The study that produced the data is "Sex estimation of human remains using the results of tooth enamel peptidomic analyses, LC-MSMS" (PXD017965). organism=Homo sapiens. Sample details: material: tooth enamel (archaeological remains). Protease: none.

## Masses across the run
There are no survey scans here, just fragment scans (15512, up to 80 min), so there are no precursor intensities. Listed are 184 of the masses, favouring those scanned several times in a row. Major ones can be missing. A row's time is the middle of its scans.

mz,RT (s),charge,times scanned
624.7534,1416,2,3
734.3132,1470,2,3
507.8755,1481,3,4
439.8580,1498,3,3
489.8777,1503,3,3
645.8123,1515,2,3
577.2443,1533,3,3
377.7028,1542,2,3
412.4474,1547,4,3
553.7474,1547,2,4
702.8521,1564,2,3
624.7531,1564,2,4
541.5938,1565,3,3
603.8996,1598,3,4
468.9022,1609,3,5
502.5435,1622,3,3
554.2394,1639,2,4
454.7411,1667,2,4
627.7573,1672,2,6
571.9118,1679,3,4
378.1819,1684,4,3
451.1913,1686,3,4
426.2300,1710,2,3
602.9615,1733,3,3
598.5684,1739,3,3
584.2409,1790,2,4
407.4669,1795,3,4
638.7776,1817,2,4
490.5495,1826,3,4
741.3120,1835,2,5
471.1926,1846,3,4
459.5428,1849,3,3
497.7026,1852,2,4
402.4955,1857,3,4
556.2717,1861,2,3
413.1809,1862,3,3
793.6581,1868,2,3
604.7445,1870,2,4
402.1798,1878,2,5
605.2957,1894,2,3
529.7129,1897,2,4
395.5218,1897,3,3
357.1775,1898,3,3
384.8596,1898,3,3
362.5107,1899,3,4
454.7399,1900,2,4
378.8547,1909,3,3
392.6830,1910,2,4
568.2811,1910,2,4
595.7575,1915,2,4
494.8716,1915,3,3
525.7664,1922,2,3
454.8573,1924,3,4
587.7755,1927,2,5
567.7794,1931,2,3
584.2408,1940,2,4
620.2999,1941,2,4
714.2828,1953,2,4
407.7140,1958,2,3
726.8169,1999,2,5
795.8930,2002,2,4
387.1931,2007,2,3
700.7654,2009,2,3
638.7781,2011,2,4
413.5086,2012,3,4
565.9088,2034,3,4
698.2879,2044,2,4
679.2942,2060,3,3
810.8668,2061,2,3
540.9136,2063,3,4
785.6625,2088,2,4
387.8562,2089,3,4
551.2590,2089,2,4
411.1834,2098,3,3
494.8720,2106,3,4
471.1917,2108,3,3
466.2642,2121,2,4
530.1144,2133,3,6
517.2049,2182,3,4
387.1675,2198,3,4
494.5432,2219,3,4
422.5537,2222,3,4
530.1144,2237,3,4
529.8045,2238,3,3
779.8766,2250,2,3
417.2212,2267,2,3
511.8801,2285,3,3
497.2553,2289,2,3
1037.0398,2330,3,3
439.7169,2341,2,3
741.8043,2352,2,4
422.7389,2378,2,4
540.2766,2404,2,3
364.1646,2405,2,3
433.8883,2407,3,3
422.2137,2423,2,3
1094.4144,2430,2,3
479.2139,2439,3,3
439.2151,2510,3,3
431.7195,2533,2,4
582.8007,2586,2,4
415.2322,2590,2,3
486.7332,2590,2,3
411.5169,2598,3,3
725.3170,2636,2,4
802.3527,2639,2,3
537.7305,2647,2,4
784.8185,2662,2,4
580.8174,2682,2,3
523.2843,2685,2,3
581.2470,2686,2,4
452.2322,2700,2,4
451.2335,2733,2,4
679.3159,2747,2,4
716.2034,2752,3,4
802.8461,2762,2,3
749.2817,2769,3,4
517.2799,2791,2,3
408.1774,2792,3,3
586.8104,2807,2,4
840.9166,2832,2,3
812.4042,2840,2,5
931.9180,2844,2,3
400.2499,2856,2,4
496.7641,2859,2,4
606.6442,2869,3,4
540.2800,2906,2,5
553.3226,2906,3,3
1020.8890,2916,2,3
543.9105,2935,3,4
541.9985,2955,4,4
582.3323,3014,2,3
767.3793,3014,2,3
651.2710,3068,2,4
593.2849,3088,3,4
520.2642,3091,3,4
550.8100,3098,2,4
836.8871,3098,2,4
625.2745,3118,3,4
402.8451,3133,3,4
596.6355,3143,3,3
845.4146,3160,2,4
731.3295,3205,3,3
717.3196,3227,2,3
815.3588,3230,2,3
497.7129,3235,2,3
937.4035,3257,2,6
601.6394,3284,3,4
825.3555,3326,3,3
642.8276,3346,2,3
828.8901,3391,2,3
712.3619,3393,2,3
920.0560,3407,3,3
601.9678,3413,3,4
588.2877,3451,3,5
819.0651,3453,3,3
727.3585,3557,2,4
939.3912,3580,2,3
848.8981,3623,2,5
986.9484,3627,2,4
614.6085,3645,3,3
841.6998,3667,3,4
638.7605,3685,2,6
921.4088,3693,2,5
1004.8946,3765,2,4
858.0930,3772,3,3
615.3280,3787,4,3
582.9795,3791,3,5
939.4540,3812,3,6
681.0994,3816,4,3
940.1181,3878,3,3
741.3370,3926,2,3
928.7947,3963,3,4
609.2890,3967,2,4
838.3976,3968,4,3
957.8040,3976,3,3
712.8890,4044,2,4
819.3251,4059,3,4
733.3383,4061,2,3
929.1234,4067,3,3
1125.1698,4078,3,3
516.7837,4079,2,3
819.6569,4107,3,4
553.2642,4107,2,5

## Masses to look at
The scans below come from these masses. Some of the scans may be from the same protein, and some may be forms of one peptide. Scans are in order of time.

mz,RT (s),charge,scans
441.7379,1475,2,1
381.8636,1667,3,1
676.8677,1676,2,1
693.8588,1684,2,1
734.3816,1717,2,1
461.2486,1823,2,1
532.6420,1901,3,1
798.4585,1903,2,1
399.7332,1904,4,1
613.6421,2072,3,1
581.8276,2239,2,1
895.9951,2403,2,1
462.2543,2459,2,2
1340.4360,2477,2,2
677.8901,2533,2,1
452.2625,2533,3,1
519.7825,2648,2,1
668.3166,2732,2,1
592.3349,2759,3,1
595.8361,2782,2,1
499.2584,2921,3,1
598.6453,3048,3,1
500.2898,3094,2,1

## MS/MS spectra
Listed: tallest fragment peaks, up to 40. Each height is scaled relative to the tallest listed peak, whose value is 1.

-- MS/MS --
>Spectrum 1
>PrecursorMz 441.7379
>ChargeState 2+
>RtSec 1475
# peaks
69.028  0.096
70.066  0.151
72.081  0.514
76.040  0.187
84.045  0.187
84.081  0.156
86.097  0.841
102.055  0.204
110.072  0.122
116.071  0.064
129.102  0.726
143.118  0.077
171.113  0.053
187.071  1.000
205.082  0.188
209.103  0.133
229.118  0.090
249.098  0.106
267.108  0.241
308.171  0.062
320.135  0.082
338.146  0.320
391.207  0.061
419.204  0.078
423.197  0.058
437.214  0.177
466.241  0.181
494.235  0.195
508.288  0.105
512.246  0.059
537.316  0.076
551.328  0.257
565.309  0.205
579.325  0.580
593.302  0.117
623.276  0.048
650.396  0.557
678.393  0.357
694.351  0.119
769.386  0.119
Assignments:
ion	m/z
y1+ +G	76.040
y2+ +E	205.082
y5+ +HAV	512.246
y7+ +KE	769.386
b4+	508.288
b5+ +A	579.325
b6+ +V	678.393
y2-H2O+	187.071
y5-H2O+	494.235
y6-H2O+	623.276
a5+	551.328
a6+	650.396
AV-CO internal	143.118
AV internal	171.113
HA internal	209.103
VE internal	229.118
EH-H2O internal	249.098
EH internal	267.108
HAV internal	308.171
EHA-H2O internal	320.135
EHA internal	338.146
EHAV internal	437.214
KEHA internal	466.241
imm. V	72.081
imm. E-H2O	84.045
imm. K-NH3	84.081
imm. L/I	86.097
imm. E	102.055
imm. H	110.072
Sequence: LKEHAVEG [99%]
Protein: Alpha-2-HS-glycoprotein (AHSG, P02765)

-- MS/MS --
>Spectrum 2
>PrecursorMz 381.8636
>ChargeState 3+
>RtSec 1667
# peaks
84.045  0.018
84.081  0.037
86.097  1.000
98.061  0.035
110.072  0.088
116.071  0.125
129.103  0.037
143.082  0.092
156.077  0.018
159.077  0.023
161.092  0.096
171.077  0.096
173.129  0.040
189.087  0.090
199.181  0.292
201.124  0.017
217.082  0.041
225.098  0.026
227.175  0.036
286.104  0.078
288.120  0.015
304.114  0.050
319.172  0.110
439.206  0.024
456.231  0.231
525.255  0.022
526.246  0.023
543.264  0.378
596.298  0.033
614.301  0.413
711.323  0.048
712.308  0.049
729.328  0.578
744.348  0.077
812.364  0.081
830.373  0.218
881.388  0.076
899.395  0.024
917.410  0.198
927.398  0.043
Assignments:
ion	m/z
y3+ +SRG	319.172
y4+ +H	456.231
y5+ +S	543.264
y6+ +A	614.301
y7+ +D	729.328
y8+ +T	830.373
y9+ +S	917.410
b2+ +LL	227.175
y4-NH3+	439.206
y5-H2O+	525.255
y7-H2O+	711.323
y8-H2O+	812.364
y9-H2O+	899.395
a2+	199.181
AS internal	159.077
ST-CO internal	161.092
ST-H2O internal	171.077
LS-CO internal	173.129
ST internal	189.087
LS internal	201.124
TD internal	217.082
SH internal	225.098
STD-H2O internal	286.104
TDA internal	288.120
STD internal	304.114
imm. L/I	86.097
imm. H	110.072
Sequence: LLSTDASHSRG [99%]
Protein: Collagen alpha-1(XVII) chain (COL17A1, Q9UMD9)

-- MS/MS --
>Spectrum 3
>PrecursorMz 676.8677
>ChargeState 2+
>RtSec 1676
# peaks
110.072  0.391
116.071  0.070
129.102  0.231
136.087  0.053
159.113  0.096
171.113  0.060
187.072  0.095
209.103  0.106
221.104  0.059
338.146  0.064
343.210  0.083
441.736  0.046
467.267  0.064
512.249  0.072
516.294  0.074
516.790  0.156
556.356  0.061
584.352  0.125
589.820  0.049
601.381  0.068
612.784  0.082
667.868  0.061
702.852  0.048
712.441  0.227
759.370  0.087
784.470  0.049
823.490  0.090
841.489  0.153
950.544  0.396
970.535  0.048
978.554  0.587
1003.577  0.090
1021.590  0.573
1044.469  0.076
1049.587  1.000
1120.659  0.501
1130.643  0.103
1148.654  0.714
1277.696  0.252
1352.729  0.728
Against scan 1, this peptide measures about 470.26 Da heavier. Shared peaks include scan 1's y5+. Moved by the same mass: scan 1's b4+ to 978.554 (b8+ here), b5+ to 1049.587 (b9+ here), b6+ to 1148.654 (b10+ here).
Assignments:
ion	m/z
y5+	512.249
y8++ +LKE	441.736
b3+ +SVR	343.210
b5+ +QL	584.352
b6+ +K	712.441
b7+ +E	841.489
b8+ +H	978.554
b9+ +A	1049.587
b10+ +V	1148.654
b11+ +E	1277.696
y2-H2O+	187.072
b9-H2O++	516.294
b10-H2O+	1130.643
a2+	159.113
a5+	556.356
a9+	1021.590
a10+	1120.659
p-H2O++	667.868
p+	1352.729
AV internal	171.113
HA internal	209.103
EHA internal	338.146
imm. H	110.072
Sequence: SVRQLKEHAVEG [99%]
Protein: Alpha-2-HS-glycoprotein (AHSG, P02765)

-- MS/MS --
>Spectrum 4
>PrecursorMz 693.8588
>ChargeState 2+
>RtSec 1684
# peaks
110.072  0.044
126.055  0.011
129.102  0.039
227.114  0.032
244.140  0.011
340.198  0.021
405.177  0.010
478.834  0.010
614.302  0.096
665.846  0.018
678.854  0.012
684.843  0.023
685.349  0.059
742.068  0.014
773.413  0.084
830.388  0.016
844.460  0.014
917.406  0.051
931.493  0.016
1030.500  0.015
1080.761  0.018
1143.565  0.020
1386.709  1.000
Relative to scan 2, the neutral mass is about 243.13 Da heavier. Shared peaks include that scan's y6+, y8+ and y9+.
Assignments:
ion	m/z
y6+	614.302
y8+ +TD	830.388
y9+ +S	917.406
y10+ +L	1030.500
y11+ +L	1143.565
b2+ +SR	244.140
b7+	773.413
b8+ +A	844.460
b9+ +S	931.493
b2-NH3+	227.114
b3-NH3+	340.198
p-H2O++	684.843
p-NH3++	685.349
p+	1386.709
imm. H	110.072
Sequence: SRLLSTDASHSRG [99%]
Protein: Collagen alpha-1(XVII) chain (COL17A1, Q9UMD9)

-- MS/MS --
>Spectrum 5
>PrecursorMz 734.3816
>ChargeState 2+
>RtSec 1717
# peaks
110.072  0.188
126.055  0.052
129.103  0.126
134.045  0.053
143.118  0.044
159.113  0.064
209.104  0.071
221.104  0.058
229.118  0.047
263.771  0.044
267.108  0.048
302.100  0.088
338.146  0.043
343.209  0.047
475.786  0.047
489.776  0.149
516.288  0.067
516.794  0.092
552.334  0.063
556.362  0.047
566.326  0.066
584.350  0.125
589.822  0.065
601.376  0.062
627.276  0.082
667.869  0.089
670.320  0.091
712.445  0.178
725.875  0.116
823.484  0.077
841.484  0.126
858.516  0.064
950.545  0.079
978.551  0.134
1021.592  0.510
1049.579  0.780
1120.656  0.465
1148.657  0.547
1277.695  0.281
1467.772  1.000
Compared with scan 3, this peptide measures about 115.03 Da heavier. Recurring here: scan 3's b3+, b5+, b6+, b7+, b8+, b9+, b10+ and b11+. Shifted by that mass: that scan's y5+ to 627.276 (y6+ here).
Assignments:
ion	m/z
y1+ +D	134.045
y6+	627.276
b3+ +SVR	343.209
b5+ +QL	584.350
b6+ +K	712.445
b7+ +E	841.484
b8+ +H	978.551
b8++	489.776
b9+ +A	1049.579
b10+ +V	1148.657
b11+ +E	1277.695
b12++ +G	667.869
y3-H2O+	302.100
b7-H2O+	823.484
b9-H2O++	516.288
b10-NH3++	566.326
a2+	159.113
a9+	1021.592
a10+	1120.656
p-NH3++	725.875
HA internal	209.104
VE internal	229.118
EH internal	267.108
EHA internal	338.146
imm. H	110.072
Sequence: SVRQLKEHAVEGD [99%]
Protein: Alpha-2-HS-glycoprotein (AHSG, P02765)

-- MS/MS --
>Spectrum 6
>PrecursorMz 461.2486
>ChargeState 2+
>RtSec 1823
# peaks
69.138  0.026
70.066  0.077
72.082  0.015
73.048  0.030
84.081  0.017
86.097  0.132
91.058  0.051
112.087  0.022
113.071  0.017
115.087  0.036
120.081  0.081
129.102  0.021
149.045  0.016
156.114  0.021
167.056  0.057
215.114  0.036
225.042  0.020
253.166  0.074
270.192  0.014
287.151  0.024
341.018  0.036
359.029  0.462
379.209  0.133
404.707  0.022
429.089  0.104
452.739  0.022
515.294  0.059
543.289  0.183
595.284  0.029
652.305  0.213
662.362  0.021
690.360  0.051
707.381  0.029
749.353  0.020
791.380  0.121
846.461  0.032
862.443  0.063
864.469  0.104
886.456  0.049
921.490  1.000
Assignments:
ion	m/z
y3+ +FRG	379.209
y5+ +SE	595.284
y6+ +G	652.305
y7++ +R	404.707
b2+ +LR	270.192
b5+ +GSE	543.289
b6+ +F	690.360
b7+ +R	846.461
y2-NH3+	215.114
y7-NH3+	791.380
b2-NH3+	253.166
a5+	515.294
a6+	662.362
p-NH3++	452.739
p+	921.490
imm. L/I	86.097
imm. R-NH3	112.087
imm. F	120.081
Sequence: LRGSEFRG [99%]
Protein: Collagen alpha-1(XVII) chain (COL17A1, Q9UMD9)

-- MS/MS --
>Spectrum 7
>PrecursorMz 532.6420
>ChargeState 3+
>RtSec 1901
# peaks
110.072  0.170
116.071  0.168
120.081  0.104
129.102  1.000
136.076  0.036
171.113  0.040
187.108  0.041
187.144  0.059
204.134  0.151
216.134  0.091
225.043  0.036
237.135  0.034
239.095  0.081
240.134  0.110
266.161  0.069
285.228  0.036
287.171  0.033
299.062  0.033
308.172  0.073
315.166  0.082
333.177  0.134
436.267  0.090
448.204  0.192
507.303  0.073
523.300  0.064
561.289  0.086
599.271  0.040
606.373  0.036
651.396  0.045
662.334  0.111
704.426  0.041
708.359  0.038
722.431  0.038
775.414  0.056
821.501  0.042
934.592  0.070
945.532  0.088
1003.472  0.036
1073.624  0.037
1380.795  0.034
Assignments:
ion	m/z
y2+ +KG	204.134
y3+ +E	333.177
y4+ +D	448.204
y5+ +I	561.289
y6+ +T	662.334
y7+ +L	775.414
y9+ +AV	945.532
y10+ +K	1073.624
y13+ +AVH	1380.795
b2+ +SK	216.134
b3+ +A	287.171
b5+ +VH	523.300
b6+ +K	651.396
b7+ +A	722.431
b8+ +V	821.501
b9+ +L	934.592
y2-NH3+	187.108
y3-H2O+	315.166
b7-H2O+	704.426
AV internal	171.113
VH internal	237.135
HK internal	266.161
AVH internal	308.172
KAVH internal	436.267
imm. H	110.072
Sequence: SKAVHKAVLTIDEKG [99%]
Protein: Alpha-1-antitrypsin (SERPINA1, P01009)

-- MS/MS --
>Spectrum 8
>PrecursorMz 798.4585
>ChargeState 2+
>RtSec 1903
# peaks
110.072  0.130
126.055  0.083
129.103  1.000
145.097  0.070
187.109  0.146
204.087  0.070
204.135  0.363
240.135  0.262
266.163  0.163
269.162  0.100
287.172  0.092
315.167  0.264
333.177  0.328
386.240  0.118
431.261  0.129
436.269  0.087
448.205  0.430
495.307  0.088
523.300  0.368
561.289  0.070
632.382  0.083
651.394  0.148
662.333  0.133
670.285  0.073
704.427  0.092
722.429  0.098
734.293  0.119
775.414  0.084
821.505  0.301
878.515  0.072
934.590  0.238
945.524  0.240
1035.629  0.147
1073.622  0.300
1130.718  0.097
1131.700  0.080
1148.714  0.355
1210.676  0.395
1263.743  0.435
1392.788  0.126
Same neutral mass as scan 7, at another charge and at about the same time. The peaks in common include that scan's y2+, y3+, y4+, y5+, y6+, y7+, y9+ and y10+.
Assignments:
ion	m/z
y2+ +KG	204.135
y3+ +E	333.177
y4+ +D	448.205
y5+ +I	561.289
y6+ +T	662.333
y7+ +L	775.414
y9+ +AV	945.524
y10+ +K	1073.622
y11+ +H	1210.676
b3+ +SKA	287.172
b4+ +V	386.240
b5+ +H	523.300
b6+ +K	651.394
b7+ +A	722.429
b8+ +V	821.505
b9+ +L	934.590
b10+ +T	1035.629
b11+ +I	1148.714
b12+ +D	1263.743
b12++	632.382
b13+ +E	1392.788
y2-NH3+	187.109
y3-H2O+	315.167
b3-H2O+	269.162
b7-H2O+	704.427
b11-NH3+	1131.700
a5+	495.307
HK internal	266.163
KAVH internal	436.269
imm. H	110.072
Sequence: SKAVHKAVLTIDEKG [98%]
Protein: Alpha-1-antitrypsin (SERPINA1, P01009)

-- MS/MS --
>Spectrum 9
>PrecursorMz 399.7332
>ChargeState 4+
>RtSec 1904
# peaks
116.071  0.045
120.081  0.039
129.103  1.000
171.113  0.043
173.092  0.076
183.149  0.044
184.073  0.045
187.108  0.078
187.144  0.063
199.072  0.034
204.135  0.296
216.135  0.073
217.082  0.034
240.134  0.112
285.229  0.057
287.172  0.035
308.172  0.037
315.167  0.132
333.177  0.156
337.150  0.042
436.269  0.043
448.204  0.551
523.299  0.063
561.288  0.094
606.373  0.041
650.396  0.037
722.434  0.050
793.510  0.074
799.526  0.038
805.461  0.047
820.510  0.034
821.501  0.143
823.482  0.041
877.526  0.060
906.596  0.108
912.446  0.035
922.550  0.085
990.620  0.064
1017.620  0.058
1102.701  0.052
The same neutral mass as scan 7, in a different charge state and at about the same time. Shared peaks include that scan's b3+, b5+, b7+, b8+, y2+, y3+, y4+ and y5+.
Assignments:
ion	m/z
y2+ +KG	204.135
y3+ +E	333.177
y4+ +D	448.204
y5+ +I	561.288
b2+ +SK	216.135
b3+ +A	287.172
b5+ +VH	523.299
b7+ +KA	722.434
b8+ +V	821.501
y2-NH3+	187.108
y3-H2O+	315.167
b10-H2O+	1017.620
a8+	793.510
AV internal	171.113
AVH internal	308.172
KAVH internal	436.269
Sequence: SKAVHKAVLTIDEKG [99%]
Protein: Alpha-1-antitrypsin (SERPINA1, P01009)

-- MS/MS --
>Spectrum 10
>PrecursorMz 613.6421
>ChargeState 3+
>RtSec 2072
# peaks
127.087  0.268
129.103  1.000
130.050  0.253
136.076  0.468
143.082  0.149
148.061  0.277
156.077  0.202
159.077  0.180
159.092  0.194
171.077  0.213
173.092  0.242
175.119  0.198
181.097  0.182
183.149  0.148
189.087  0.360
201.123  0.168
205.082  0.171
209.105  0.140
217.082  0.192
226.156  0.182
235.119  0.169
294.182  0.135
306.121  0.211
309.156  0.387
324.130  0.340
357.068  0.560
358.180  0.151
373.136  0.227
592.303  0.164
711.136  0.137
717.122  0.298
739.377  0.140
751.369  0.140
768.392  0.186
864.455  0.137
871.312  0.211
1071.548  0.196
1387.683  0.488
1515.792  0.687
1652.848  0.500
Assignments:
ion	m/z
y1+ +E	148.061
y2+ +G	205.082
y7+	864.455
y13+	1515.792
y14+ +H	1652.848
b3+ +DAH	324.130
y1-H2O+	130.050
b3-H2O+	306.121
a2+	159.077
Sequence: DAHKSEVAHRFKDLGE [90%]
Protein: Albumin (ALB, P02768)

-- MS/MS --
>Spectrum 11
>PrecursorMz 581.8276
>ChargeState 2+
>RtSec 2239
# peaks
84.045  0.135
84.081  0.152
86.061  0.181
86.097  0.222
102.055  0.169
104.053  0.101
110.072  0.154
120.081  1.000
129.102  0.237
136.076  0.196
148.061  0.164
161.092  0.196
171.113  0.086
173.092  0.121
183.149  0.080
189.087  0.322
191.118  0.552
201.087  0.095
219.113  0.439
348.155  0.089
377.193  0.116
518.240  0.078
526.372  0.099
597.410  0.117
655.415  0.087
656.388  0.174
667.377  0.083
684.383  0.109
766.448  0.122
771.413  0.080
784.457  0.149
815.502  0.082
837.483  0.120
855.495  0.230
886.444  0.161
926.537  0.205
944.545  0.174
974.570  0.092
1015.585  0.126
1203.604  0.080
Assignments:
ion	m/z
y2+ +AA	161.092
y8+	815.502
y9+ +E	944.545
y10+ +A	1015.585
b2+ +FA	219.113
b3+ +E	348.155
y9-H2O+	926.537
a2+	191.118
VA internal	171.113
AE-CO internal	173.092
AE internal	201.087
imm. E-H2O	84.045
imm. K-NH3	84.081
imm. L/I	86.097
imm. E	102.055
imm. F	120.081
Sequence: FAEEGKKLVAA [90%]
Protein: Albumin (ALB, P02768)

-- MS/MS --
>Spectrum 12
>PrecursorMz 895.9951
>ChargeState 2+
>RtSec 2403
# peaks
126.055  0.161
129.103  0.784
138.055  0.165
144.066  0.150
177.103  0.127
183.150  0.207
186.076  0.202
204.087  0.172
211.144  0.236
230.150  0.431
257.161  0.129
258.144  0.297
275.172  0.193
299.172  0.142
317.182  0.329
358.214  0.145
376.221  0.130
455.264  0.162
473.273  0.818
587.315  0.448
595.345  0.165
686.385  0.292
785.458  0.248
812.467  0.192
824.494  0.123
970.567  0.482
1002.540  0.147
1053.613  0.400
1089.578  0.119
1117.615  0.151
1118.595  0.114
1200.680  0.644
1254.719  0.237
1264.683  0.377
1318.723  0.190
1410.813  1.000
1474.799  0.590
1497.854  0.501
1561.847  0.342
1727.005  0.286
Assignments:
ion	m/z
y2+ +QK	275.172
y3+ +T	376.221
y4+ +P	473.273
y5+ +N	587.315
y6+ +V	686.385
y7+ +V	785.458
y9+ +GK	970.567
y10+ +M(ox)	1117.615
y11+ +F	1264.683
y13+ +PL	1474.799
y14+ +S	1561.847
b2+ +TK	230.150
b3+ +S	317.182
b12+	1318.723
y1-H2O+	129.103
y2-H2O+	257.161
y2-NH3+	258.144
y3-H2O+	358.214
y4-H2O+	455.264
y10-CH4SO+	1053.613
y11-CH4SO+	1200.680
y13-CH4SO+	1410.813
y14-CH4SO+	1497.854
b3-H2O+	299.172
b12-CH4SO+	1254.719
PL-CO internal	183.150
PL internal	211.144
Sequence: TKSPLFM(ox)GKVVNPTQK [99%]
Protein: Alpha-1-antitrypsin (SERPINA1, P01009)

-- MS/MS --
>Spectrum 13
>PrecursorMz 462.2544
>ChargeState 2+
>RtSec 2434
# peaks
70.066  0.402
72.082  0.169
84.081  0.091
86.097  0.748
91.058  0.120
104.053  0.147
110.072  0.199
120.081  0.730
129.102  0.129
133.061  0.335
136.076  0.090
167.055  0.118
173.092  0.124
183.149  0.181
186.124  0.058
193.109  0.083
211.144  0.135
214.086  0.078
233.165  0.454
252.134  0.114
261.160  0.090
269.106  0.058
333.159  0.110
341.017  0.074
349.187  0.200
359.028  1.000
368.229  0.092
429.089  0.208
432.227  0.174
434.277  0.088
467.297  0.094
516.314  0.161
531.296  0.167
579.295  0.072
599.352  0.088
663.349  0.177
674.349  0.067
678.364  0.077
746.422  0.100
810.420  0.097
Assignments:
ion	m/z
y1+ +N	133.061
y5+	516.314
y6+ +M(ox)	663.349
y7+ +F	810.420
b2+ +LF	261.160
y6-CH4SO+	599.352
y7-CH4SO+	746.422
a2+	233.165
GK internal	186.124
M(ox)GK internal	333.159
M(ox)GKV internal	432.227
imm. V	72.082
imm. K-NH3	84.081
imm. L/I	86.097
imm. M	104.053
imm. F	120.081
Sequence: LFM(ox)GKVVN [98%]
Protein: Alpha-1-antitrypsin (SERPINA1, P01009)

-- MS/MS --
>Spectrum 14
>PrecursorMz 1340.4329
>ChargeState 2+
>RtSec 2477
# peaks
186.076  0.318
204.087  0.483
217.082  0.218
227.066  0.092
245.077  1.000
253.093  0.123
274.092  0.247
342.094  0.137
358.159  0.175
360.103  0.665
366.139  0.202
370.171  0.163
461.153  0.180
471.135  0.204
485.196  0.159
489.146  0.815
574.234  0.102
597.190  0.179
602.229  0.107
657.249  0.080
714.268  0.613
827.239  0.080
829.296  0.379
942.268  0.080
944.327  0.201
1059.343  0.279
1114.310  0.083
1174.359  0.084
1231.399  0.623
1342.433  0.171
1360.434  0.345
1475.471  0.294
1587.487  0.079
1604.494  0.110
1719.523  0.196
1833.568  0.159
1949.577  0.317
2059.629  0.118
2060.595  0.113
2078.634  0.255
Assignments:
ion	m/z
y3+ +HDV	370.171
y4+ +D	485.196
y6+ +GD	657.249
y7+ +G	714.268
y8+ +D	829.296
y9+ +D	944.327
y10+ +D	1059.343
y11+ +D	1174.359
y12+ +G	1231.399
y13+ +E	1360.434
y14+ +D	1475.471
y15+ +E	1604.494
y16+ +D	1719.523
y18+ +DD	1949.577
y19+ +E	2078.634
b2+ +DE	245.077
b3+ +D	360.103
b4+ +E	489.146
b5+ +I	602.229
y13-H2O+	1342.433
y19-H2O+	2060.595
b2-H2O+	227.066
b3-H2O+	342.094
b4-H2O+	471.135
b16-H2O+	1833.568
a2+	217.082
a4+	461.153
a5+	574.234
DH internal	253.093
DEI internal	358.159
Sequence: DEDEIEDDDEDEGDDDDGGDDHDV [99%]
Protein: Testican-3 (SPOCK3, Q9BQ16)

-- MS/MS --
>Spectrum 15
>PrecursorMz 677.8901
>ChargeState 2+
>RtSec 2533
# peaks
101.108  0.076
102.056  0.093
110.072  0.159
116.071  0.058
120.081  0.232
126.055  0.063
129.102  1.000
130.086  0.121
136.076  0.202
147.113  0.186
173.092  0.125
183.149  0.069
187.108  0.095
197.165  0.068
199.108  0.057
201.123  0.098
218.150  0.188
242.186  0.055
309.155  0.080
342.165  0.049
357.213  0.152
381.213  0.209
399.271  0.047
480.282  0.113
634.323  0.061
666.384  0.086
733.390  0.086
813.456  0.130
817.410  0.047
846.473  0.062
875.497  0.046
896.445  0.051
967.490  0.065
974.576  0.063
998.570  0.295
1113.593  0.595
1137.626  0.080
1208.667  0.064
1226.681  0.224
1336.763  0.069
Assignments:
ion	m/z
y1+ +K	147.113
y2+ +A	218.150
y3+ +Y	381.213
y4+ +V	480.282
y6+ +SV	666.384
y7+ +F	813.456
y9+ +GK	998.570
y10+ +D	1113.593
y11+ +L	1226.681
b2+ +KL	242.186
b3+ +D	357.213
b8+	875.497
b9+ +V	974.576
b10+ +Y	1137.626
b11+ +A	1208.667
y1-H2O+	129.102
y1-NH3+	130.086
y2-NH3+	201.123
a1+	101.108
SV internal	187.108
imm. F	120.081
imm. Y	136.076
Sequence: KLDGKFSVVYAK [99%]
Protein: Alpha-2-HS-glycoprotein (AHSG, P02765)

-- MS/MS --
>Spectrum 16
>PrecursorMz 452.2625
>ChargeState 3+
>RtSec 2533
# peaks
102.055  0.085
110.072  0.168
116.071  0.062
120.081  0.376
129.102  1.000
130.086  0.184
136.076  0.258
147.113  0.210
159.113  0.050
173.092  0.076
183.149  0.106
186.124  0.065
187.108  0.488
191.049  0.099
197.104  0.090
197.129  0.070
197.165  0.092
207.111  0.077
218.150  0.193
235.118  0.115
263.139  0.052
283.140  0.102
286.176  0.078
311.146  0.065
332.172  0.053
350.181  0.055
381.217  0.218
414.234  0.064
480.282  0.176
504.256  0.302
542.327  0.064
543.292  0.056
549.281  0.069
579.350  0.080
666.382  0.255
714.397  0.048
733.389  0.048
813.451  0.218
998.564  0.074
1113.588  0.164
Same neutral mass as scan 15, in a different charge state and at about the same time. The peaks in common include that scan's y1+, y2+, y3+, y4+, y6+, y7+, y9+ and y10+.
Assignments:
ion	m/z
y1+ +K	147.113
y2+ +A	218.150
y3+ +Y	381.217
y4+ +V	480.282
y5+ +V	579.350
y6+ +S	666.382
y7+ +F	813.451
y9+ +GK	998.564
y10+ +D	1113.588
b4+	414.234
b5+ +K	542.327
y1-H2O+	129.102
y1-NH3+	130.086
SV-CO internal	159.113
GK internal	186.124
SV internal	187.108
VY internal	263.139
SVV internal	286.176
imm. F	120.081
imm. Y	136.076
Sequence: KLDGKFSVVYAK [99%]
Protein: Alpha-2-HS-glycoprotein (AHSG, P02765)

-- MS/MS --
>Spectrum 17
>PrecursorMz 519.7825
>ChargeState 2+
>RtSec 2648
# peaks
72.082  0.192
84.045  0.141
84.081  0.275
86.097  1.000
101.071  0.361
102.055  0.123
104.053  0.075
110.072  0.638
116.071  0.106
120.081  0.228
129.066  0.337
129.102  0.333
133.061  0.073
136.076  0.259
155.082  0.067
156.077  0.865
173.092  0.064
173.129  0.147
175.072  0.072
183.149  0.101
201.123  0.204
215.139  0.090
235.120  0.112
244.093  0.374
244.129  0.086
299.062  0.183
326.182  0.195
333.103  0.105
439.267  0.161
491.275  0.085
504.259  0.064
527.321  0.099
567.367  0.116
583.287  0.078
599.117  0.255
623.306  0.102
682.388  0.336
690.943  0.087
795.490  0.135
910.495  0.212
Assignments:
ion	m/z
y1+ +H	156.077
y3+ +GL	326.182
y4+ +I	439.267
y5+ +K	567.367
y6+ +D	682.388
y8+ +DL	910.495
y9++ +A	491.275
b2+ +GA	129.066
b3+ +D	244.093
a2+	101.071
DK internal	244.129
imm. K-NH3	84.081
imm. L/I	86.097
imm. H	110.072
Sequence: GADLDKIGLH [99%]
Protein: Collagen alpha-1(XVII) chain (COL17A1, Q9UMD9)

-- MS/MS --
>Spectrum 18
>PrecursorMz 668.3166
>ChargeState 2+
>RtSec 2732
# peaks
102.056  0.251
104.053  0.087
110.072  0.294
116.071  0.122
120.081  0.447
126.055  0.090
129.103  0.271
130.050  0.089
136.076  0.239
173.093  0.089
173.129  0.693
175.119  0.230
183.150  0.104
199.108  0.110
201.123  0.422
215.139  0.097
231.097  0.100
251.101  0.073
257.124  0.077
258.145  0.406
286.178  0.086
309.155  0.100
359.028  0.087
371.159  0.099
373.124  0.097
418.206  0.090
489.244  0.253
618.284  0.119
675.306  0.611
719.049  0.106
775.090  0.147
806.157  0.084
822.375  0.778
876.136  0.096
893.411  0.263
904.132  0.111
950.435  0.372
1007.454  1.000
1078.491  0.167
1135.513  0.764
Assignments:
ion	m/z
y1+ +R	175.119
y4+ +AGD	418.206
y5+ +A	489.244
y6+ +E	618.284
y7+ +G	675.306
y8+ +F	822.375
y9+ +A	893.411
y10+ +G	950.435
y11+ +G	1007.454
y12+ +A	1078.491
y13+ +G	1135.513
b2+ +SL	201.123
b3+ +G	258.145
a2+	173.129
AGGA internal	257.124
imm. E	102.056
imm. F	120.081
Sequence: SLGAGGAFGEAAGDR [99%]
Protein: Collagen alpha-1(XVII) chain (COL17A1, Q9UMD9)

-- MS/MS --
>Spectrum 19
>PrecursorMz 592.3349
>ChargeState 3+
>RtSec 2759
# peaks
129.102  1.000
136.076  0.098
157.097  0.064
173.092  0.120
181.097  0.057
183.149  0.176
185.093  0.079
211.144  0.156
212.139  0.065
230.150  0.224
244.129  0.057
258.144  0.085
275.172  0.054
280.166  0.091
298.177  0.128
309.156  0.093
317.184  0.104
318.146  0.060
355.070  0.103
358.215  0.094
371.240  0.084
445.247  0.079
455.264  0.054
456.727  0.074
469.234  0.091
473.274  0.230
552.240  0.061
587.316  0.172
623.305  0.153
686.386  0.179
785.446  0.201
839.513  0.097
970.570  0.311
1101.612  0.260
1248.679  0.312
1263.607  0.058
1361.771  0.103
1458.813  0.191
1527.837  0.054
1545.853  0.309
Against scan 12, this peptide measures about 15.99 Da lighter. The peaks in common include scan 12's b2+, b3+, y2+, y4+, y5+, y6+, y7+ and y9+. Shifted by that mass: that scan's y10+ to 1101.612, y11+ to 1248.679, y13+ to 1458.813, y14+ to 1545.853.
Assignments:
ion	m/z
y2+ +QK	275.172
y4+ +PT	473.274
y5+ +N	587.316
y6+ +V	686.386
y7+ +V	785.446
y9+ +GK	970.570
y10+ +M	1101.612
y11+ +F	1248.679
y12+ +L	1361.771
y13+ +P	1458.813
y14+ +S	1545.853
b2+ +TK	230.150
b3+ +S	317.184
y1-H2O+	129.102
y2-NH3+	258.144
y4-H2O+	455.264
y14-H2O+	1527.837
b2-H2O+	212.139
SP-CO internal	157.097
PL-CO internal	183.149
SP internal	185.093
PL internal	211.144
SPL-H2O internal	280.166
SPL internal	298.177
PLF internal	358.215
SPLF internal	445.247
Sequence: TKSPLFMGKVVNPTQK [99%]
Protein: Alpha-1-antitrypsin (SERPINA1, P01009)

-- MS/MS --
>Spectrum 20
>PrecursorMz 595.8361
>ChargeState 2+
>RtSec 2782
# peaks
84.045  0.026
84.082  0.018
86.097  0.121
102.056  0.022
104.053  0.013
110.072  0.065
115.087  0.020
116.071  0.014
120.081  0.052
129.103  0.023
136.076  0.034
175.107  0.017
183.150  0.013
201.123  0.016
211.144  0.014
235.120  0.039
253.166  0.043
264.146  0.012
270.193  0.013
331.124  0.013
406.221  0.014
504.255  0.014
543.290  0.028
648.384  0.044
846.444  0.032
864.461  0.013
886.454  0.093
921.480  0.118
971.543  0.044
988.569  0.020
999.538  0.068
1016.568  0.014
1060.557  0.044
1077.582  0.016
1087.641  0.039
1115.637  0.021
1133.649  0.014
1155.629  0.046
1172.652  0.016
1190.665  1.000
Compared with scan 6, this peptide measures about 269.17 Da heavier. Recurring here: that scan's b2+ and b5+. Moved by the same mass: that scan's b7+ to 1115.637 (b10+ here), y3+ to 648.384 (y6+ here), y5+ to 864.461 (y8+ here), y6+ to 921.480 (y9+ here).
Assignments:
ion	m/z
y2+ +VG	175.107
y6+	648.384
y8+ +SE	864.461
y9+ +G	921.480
y10+ +R	1077.582
b2+ +LR	270.193
b5+ +GSE	543.290
b9+	1016.568
b10+ +V	1115.637
y10-NH3+	1060.557
b2-NH3+	253.166
b8-NH3+	886.454
b9-NH3+	999.538
a9+	988.569
a10+	1087.641
p+	1190.665
imm. E-H2O	84.045
imm. L/I	86.097
imm. E	102.056
imm. F	120.081
Sequence: LRGSEFRGIVG [99%]
Protein: Collagen alpha-1(XVII) chain (COL17A1, Q9UMD9)

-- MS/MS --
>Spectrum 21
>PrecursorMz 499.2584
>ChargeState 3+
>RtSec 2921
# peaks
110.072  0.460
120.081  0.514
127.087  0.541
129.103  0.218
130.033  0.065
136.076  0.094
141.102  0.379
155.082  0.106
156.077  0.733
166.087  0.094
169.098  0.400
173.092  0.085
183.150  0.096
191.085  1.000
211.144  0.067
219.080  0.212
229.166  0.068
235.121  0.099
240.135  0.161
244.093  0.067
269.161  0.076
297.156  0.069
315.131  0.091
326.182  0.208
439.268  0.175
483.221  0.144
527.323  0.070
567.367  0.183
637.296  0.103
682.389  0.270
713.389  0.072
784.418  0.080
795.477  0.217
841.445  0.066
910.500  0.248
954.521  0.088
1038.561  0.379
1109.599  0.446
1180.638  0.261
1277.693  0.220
Relative to scan 17, this peptide measures about 457.20 Da heavier. Recurring here: scan 17's y1+, y3+, y4+, y5+, y6+ and y8+.
Assignments:
ion	m/z
y1+ +H	156.077
y2+ +L	269.161
y3+ +G	326.182
y4+ +I	439.268
y5+ +K	567.367
y6+ +D	682.389
y7+ +L	795.477
y8+ +D	910.500
y10+ +GA	1038.561
y11+ +A	1109.599
y12+ +A	1180.638
y13+ +P	1277.693
b2+ +M(ox)A	219.080
b2-CH4SO+	155.082
b8-CH4SO+	637.296
a2+	191.085
AP-CO internal	141.102
AP internal	169.098
APA internal	240.135
GAD internal	244.093
PAAG internal	297.156
AGAD internal	315.131
PAAGAD internal	483.221
imm. H	110.072
Sequence: M(ox)APAAGADLDKIGLH [99%]
Protein: Collagen alpha-1(XVII) chain (COL17A1, Q9UMD9)

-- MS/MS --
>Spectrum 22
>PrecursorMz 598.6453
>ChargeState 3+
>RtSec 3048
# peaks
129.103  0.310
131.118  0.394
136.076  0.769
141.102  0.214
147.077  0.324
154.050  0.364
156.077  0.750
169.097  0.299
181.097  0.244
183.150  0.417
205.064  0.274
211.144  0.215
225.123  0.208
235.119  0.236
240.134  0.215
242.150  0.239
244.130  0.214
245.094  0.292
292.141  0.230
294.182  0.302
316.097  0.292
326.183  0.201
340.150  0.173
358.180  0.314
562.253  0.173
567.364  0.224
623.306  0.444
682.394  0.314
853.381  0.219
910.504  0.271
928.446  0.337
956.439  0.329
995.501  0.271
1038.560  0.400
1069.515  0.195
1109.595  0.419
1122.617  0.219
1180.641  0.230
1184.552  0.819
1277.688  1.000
Relative to scan 21, this peptide measures about 298.16 Da heavier. Recurring here: scan 21's y3+, y5+, y6+, y8+, y10+, y11+, y12+ and y13+.
Assignments:
ion	m/z
y1+ +H	156.077
y3+ +GL	326.183
y5+ +KI	567.364
y6+ +D	682.394
y8+ +DL	910.504
y10+ +GA	1038.560
y11+ +A	1109.595
y12+ +A	1180.641
y13+ +P	1277.688
b2+ +LQ	242.150
b2-NH3+	225.123
APA internal	240.134
Sequence: LQGM(ox)APAAGADLDKIGLH [99%]
Protein: Collagen alpha-1(XVII) chain (COL17A1, Q9UMD9)

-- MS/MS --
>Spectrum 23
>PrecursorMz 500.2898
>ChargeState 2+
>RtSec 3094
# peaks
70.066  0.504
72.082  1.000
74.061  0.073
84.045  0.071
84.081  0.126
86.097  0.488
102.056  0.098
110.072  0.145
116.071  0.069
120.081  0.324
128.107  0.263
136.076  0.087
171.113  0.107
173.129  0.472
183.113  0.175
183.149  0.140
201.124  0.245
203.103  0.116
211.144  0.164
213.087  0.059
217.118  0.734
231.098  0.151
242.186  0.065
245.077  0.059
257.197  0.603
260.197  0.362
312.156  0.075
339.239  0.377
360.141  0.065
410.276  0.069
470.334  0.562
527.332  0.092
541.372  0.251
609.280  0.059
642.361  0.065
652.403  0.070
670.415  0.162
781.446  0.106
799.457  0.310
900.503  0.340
Assignments:
ion	m/z
y2+ +KL	260.197
y4+ +PL	470.334
y5+ +A	541.372
y6+ +E	670.415
y7+ +E	799.457
y8+ +T	900.503
b2+ +VT	201.124
y2-H2O+	242.186
y6-H2O+	652.403
y7-H2O+	781.446
b2-H2O+	183.113
b3-H2O+	312.156
a2+	173.129
PL-CO internal	183.149
TE-CO internal	203.103
PL internal	211.144
TE-H2O internal	213.087
TE internal	231.098
PLK internal	339.239
TEE internal	360.141
APLK internal	410.276
imm. P	70.066
imm. V	72.082
imm. T	74.061
imm. E-H2O	84.045
imm. K-NH3	84.081
imm. L/I	86.097
imm. E	102.056
Sequence: VTEEAPLKL [99%]
Protein: Alpha-1-antitrypsin (SERPINA1, P01009)

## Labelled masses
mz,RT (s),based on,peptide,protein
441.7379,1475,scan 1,LKEHAVEG,AHSG
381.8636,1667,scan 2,LLSTDASHSRG,COL17A1
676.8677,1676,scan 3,SVRQLKEHAVEG,AHSG
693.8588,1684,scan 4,SRLLSTDASHSRG,COL17A1
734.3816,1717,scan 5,SVRQLKEHAVEGD,AHSG
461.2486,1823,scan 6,LRGSEFRG,COL17A1
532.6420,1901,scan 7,SKAVHKAVLTIDEKG,SERPINA1
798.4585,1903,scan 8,SKAVHKAVLTIDEKG,SERPINA1
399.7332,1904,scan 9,SKAVHKAVLTIDEKG,SERPINA1
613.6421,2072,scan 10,DAHKSEVAHRFKDLGE,ALB
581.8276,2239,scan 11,FAEEGKKLVAA,ALB
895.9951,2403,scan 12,TKSPLFM(ox)GKVVNPTQK,SERPINA1
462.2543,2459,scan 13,LFM(ox)GKVVN,SERPINA1
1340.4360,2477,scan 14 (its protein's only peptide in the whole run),DEDEIEDDDEDEGDDDDGGDDHDV,SPOCK3 (rests on one peptide)
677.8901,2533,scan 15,KLDGKFSVVYAK,AHSG
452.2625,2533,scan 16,KLDGKFSVVYAK,AHSG
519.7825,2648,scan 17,GADLDKIGLH,COL17A1
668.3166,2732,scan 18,SLGAGGAFGEAAGDR,COL17A1
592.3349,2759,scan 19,TKSPLFMGKVVNPTQK,SERPINA1
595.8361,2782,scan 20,LRGSEFRGIVG,COL17A1
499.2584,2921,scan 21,M(ox)APAAGADLDKIGLH,COL17A1
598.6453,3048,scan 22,LQGM(ox)APAAGADLDKIGLH,COL17A1
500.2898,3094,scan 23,VTEEAPLKL,SERPINA1

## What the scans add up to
- Scans 1, 3, 5, 15 and 16: 4 peptides of Alpha-2-HS-glycoprotein (AHSG, P02765). These scans cover residues 101-113 and 120-131 of its 367 residues.
- Scans 2, 4, 6, 17, 18, 20, 21 and 22: 8 peptides of Collagen alpha-1(XVII) chain (COL17A1, Q9UMD9). These scans cover residues 524-541, 1168-1178, 1279-1291 and 1320-1334 of its 1497 residues.
- Scans 7, 8, 9, 12, 13, 19 and 23: 4 peptides of Alpha-1-antitrypsin (SERPINA1, P01009). These scans cover residues 345-368 and 403-418 of its 418 residues.
- Scans 10 and 11: 2 peptides of Albumin (ALB, P02768). These scans cover residues 25-40 and 592-602 of its 609 residues.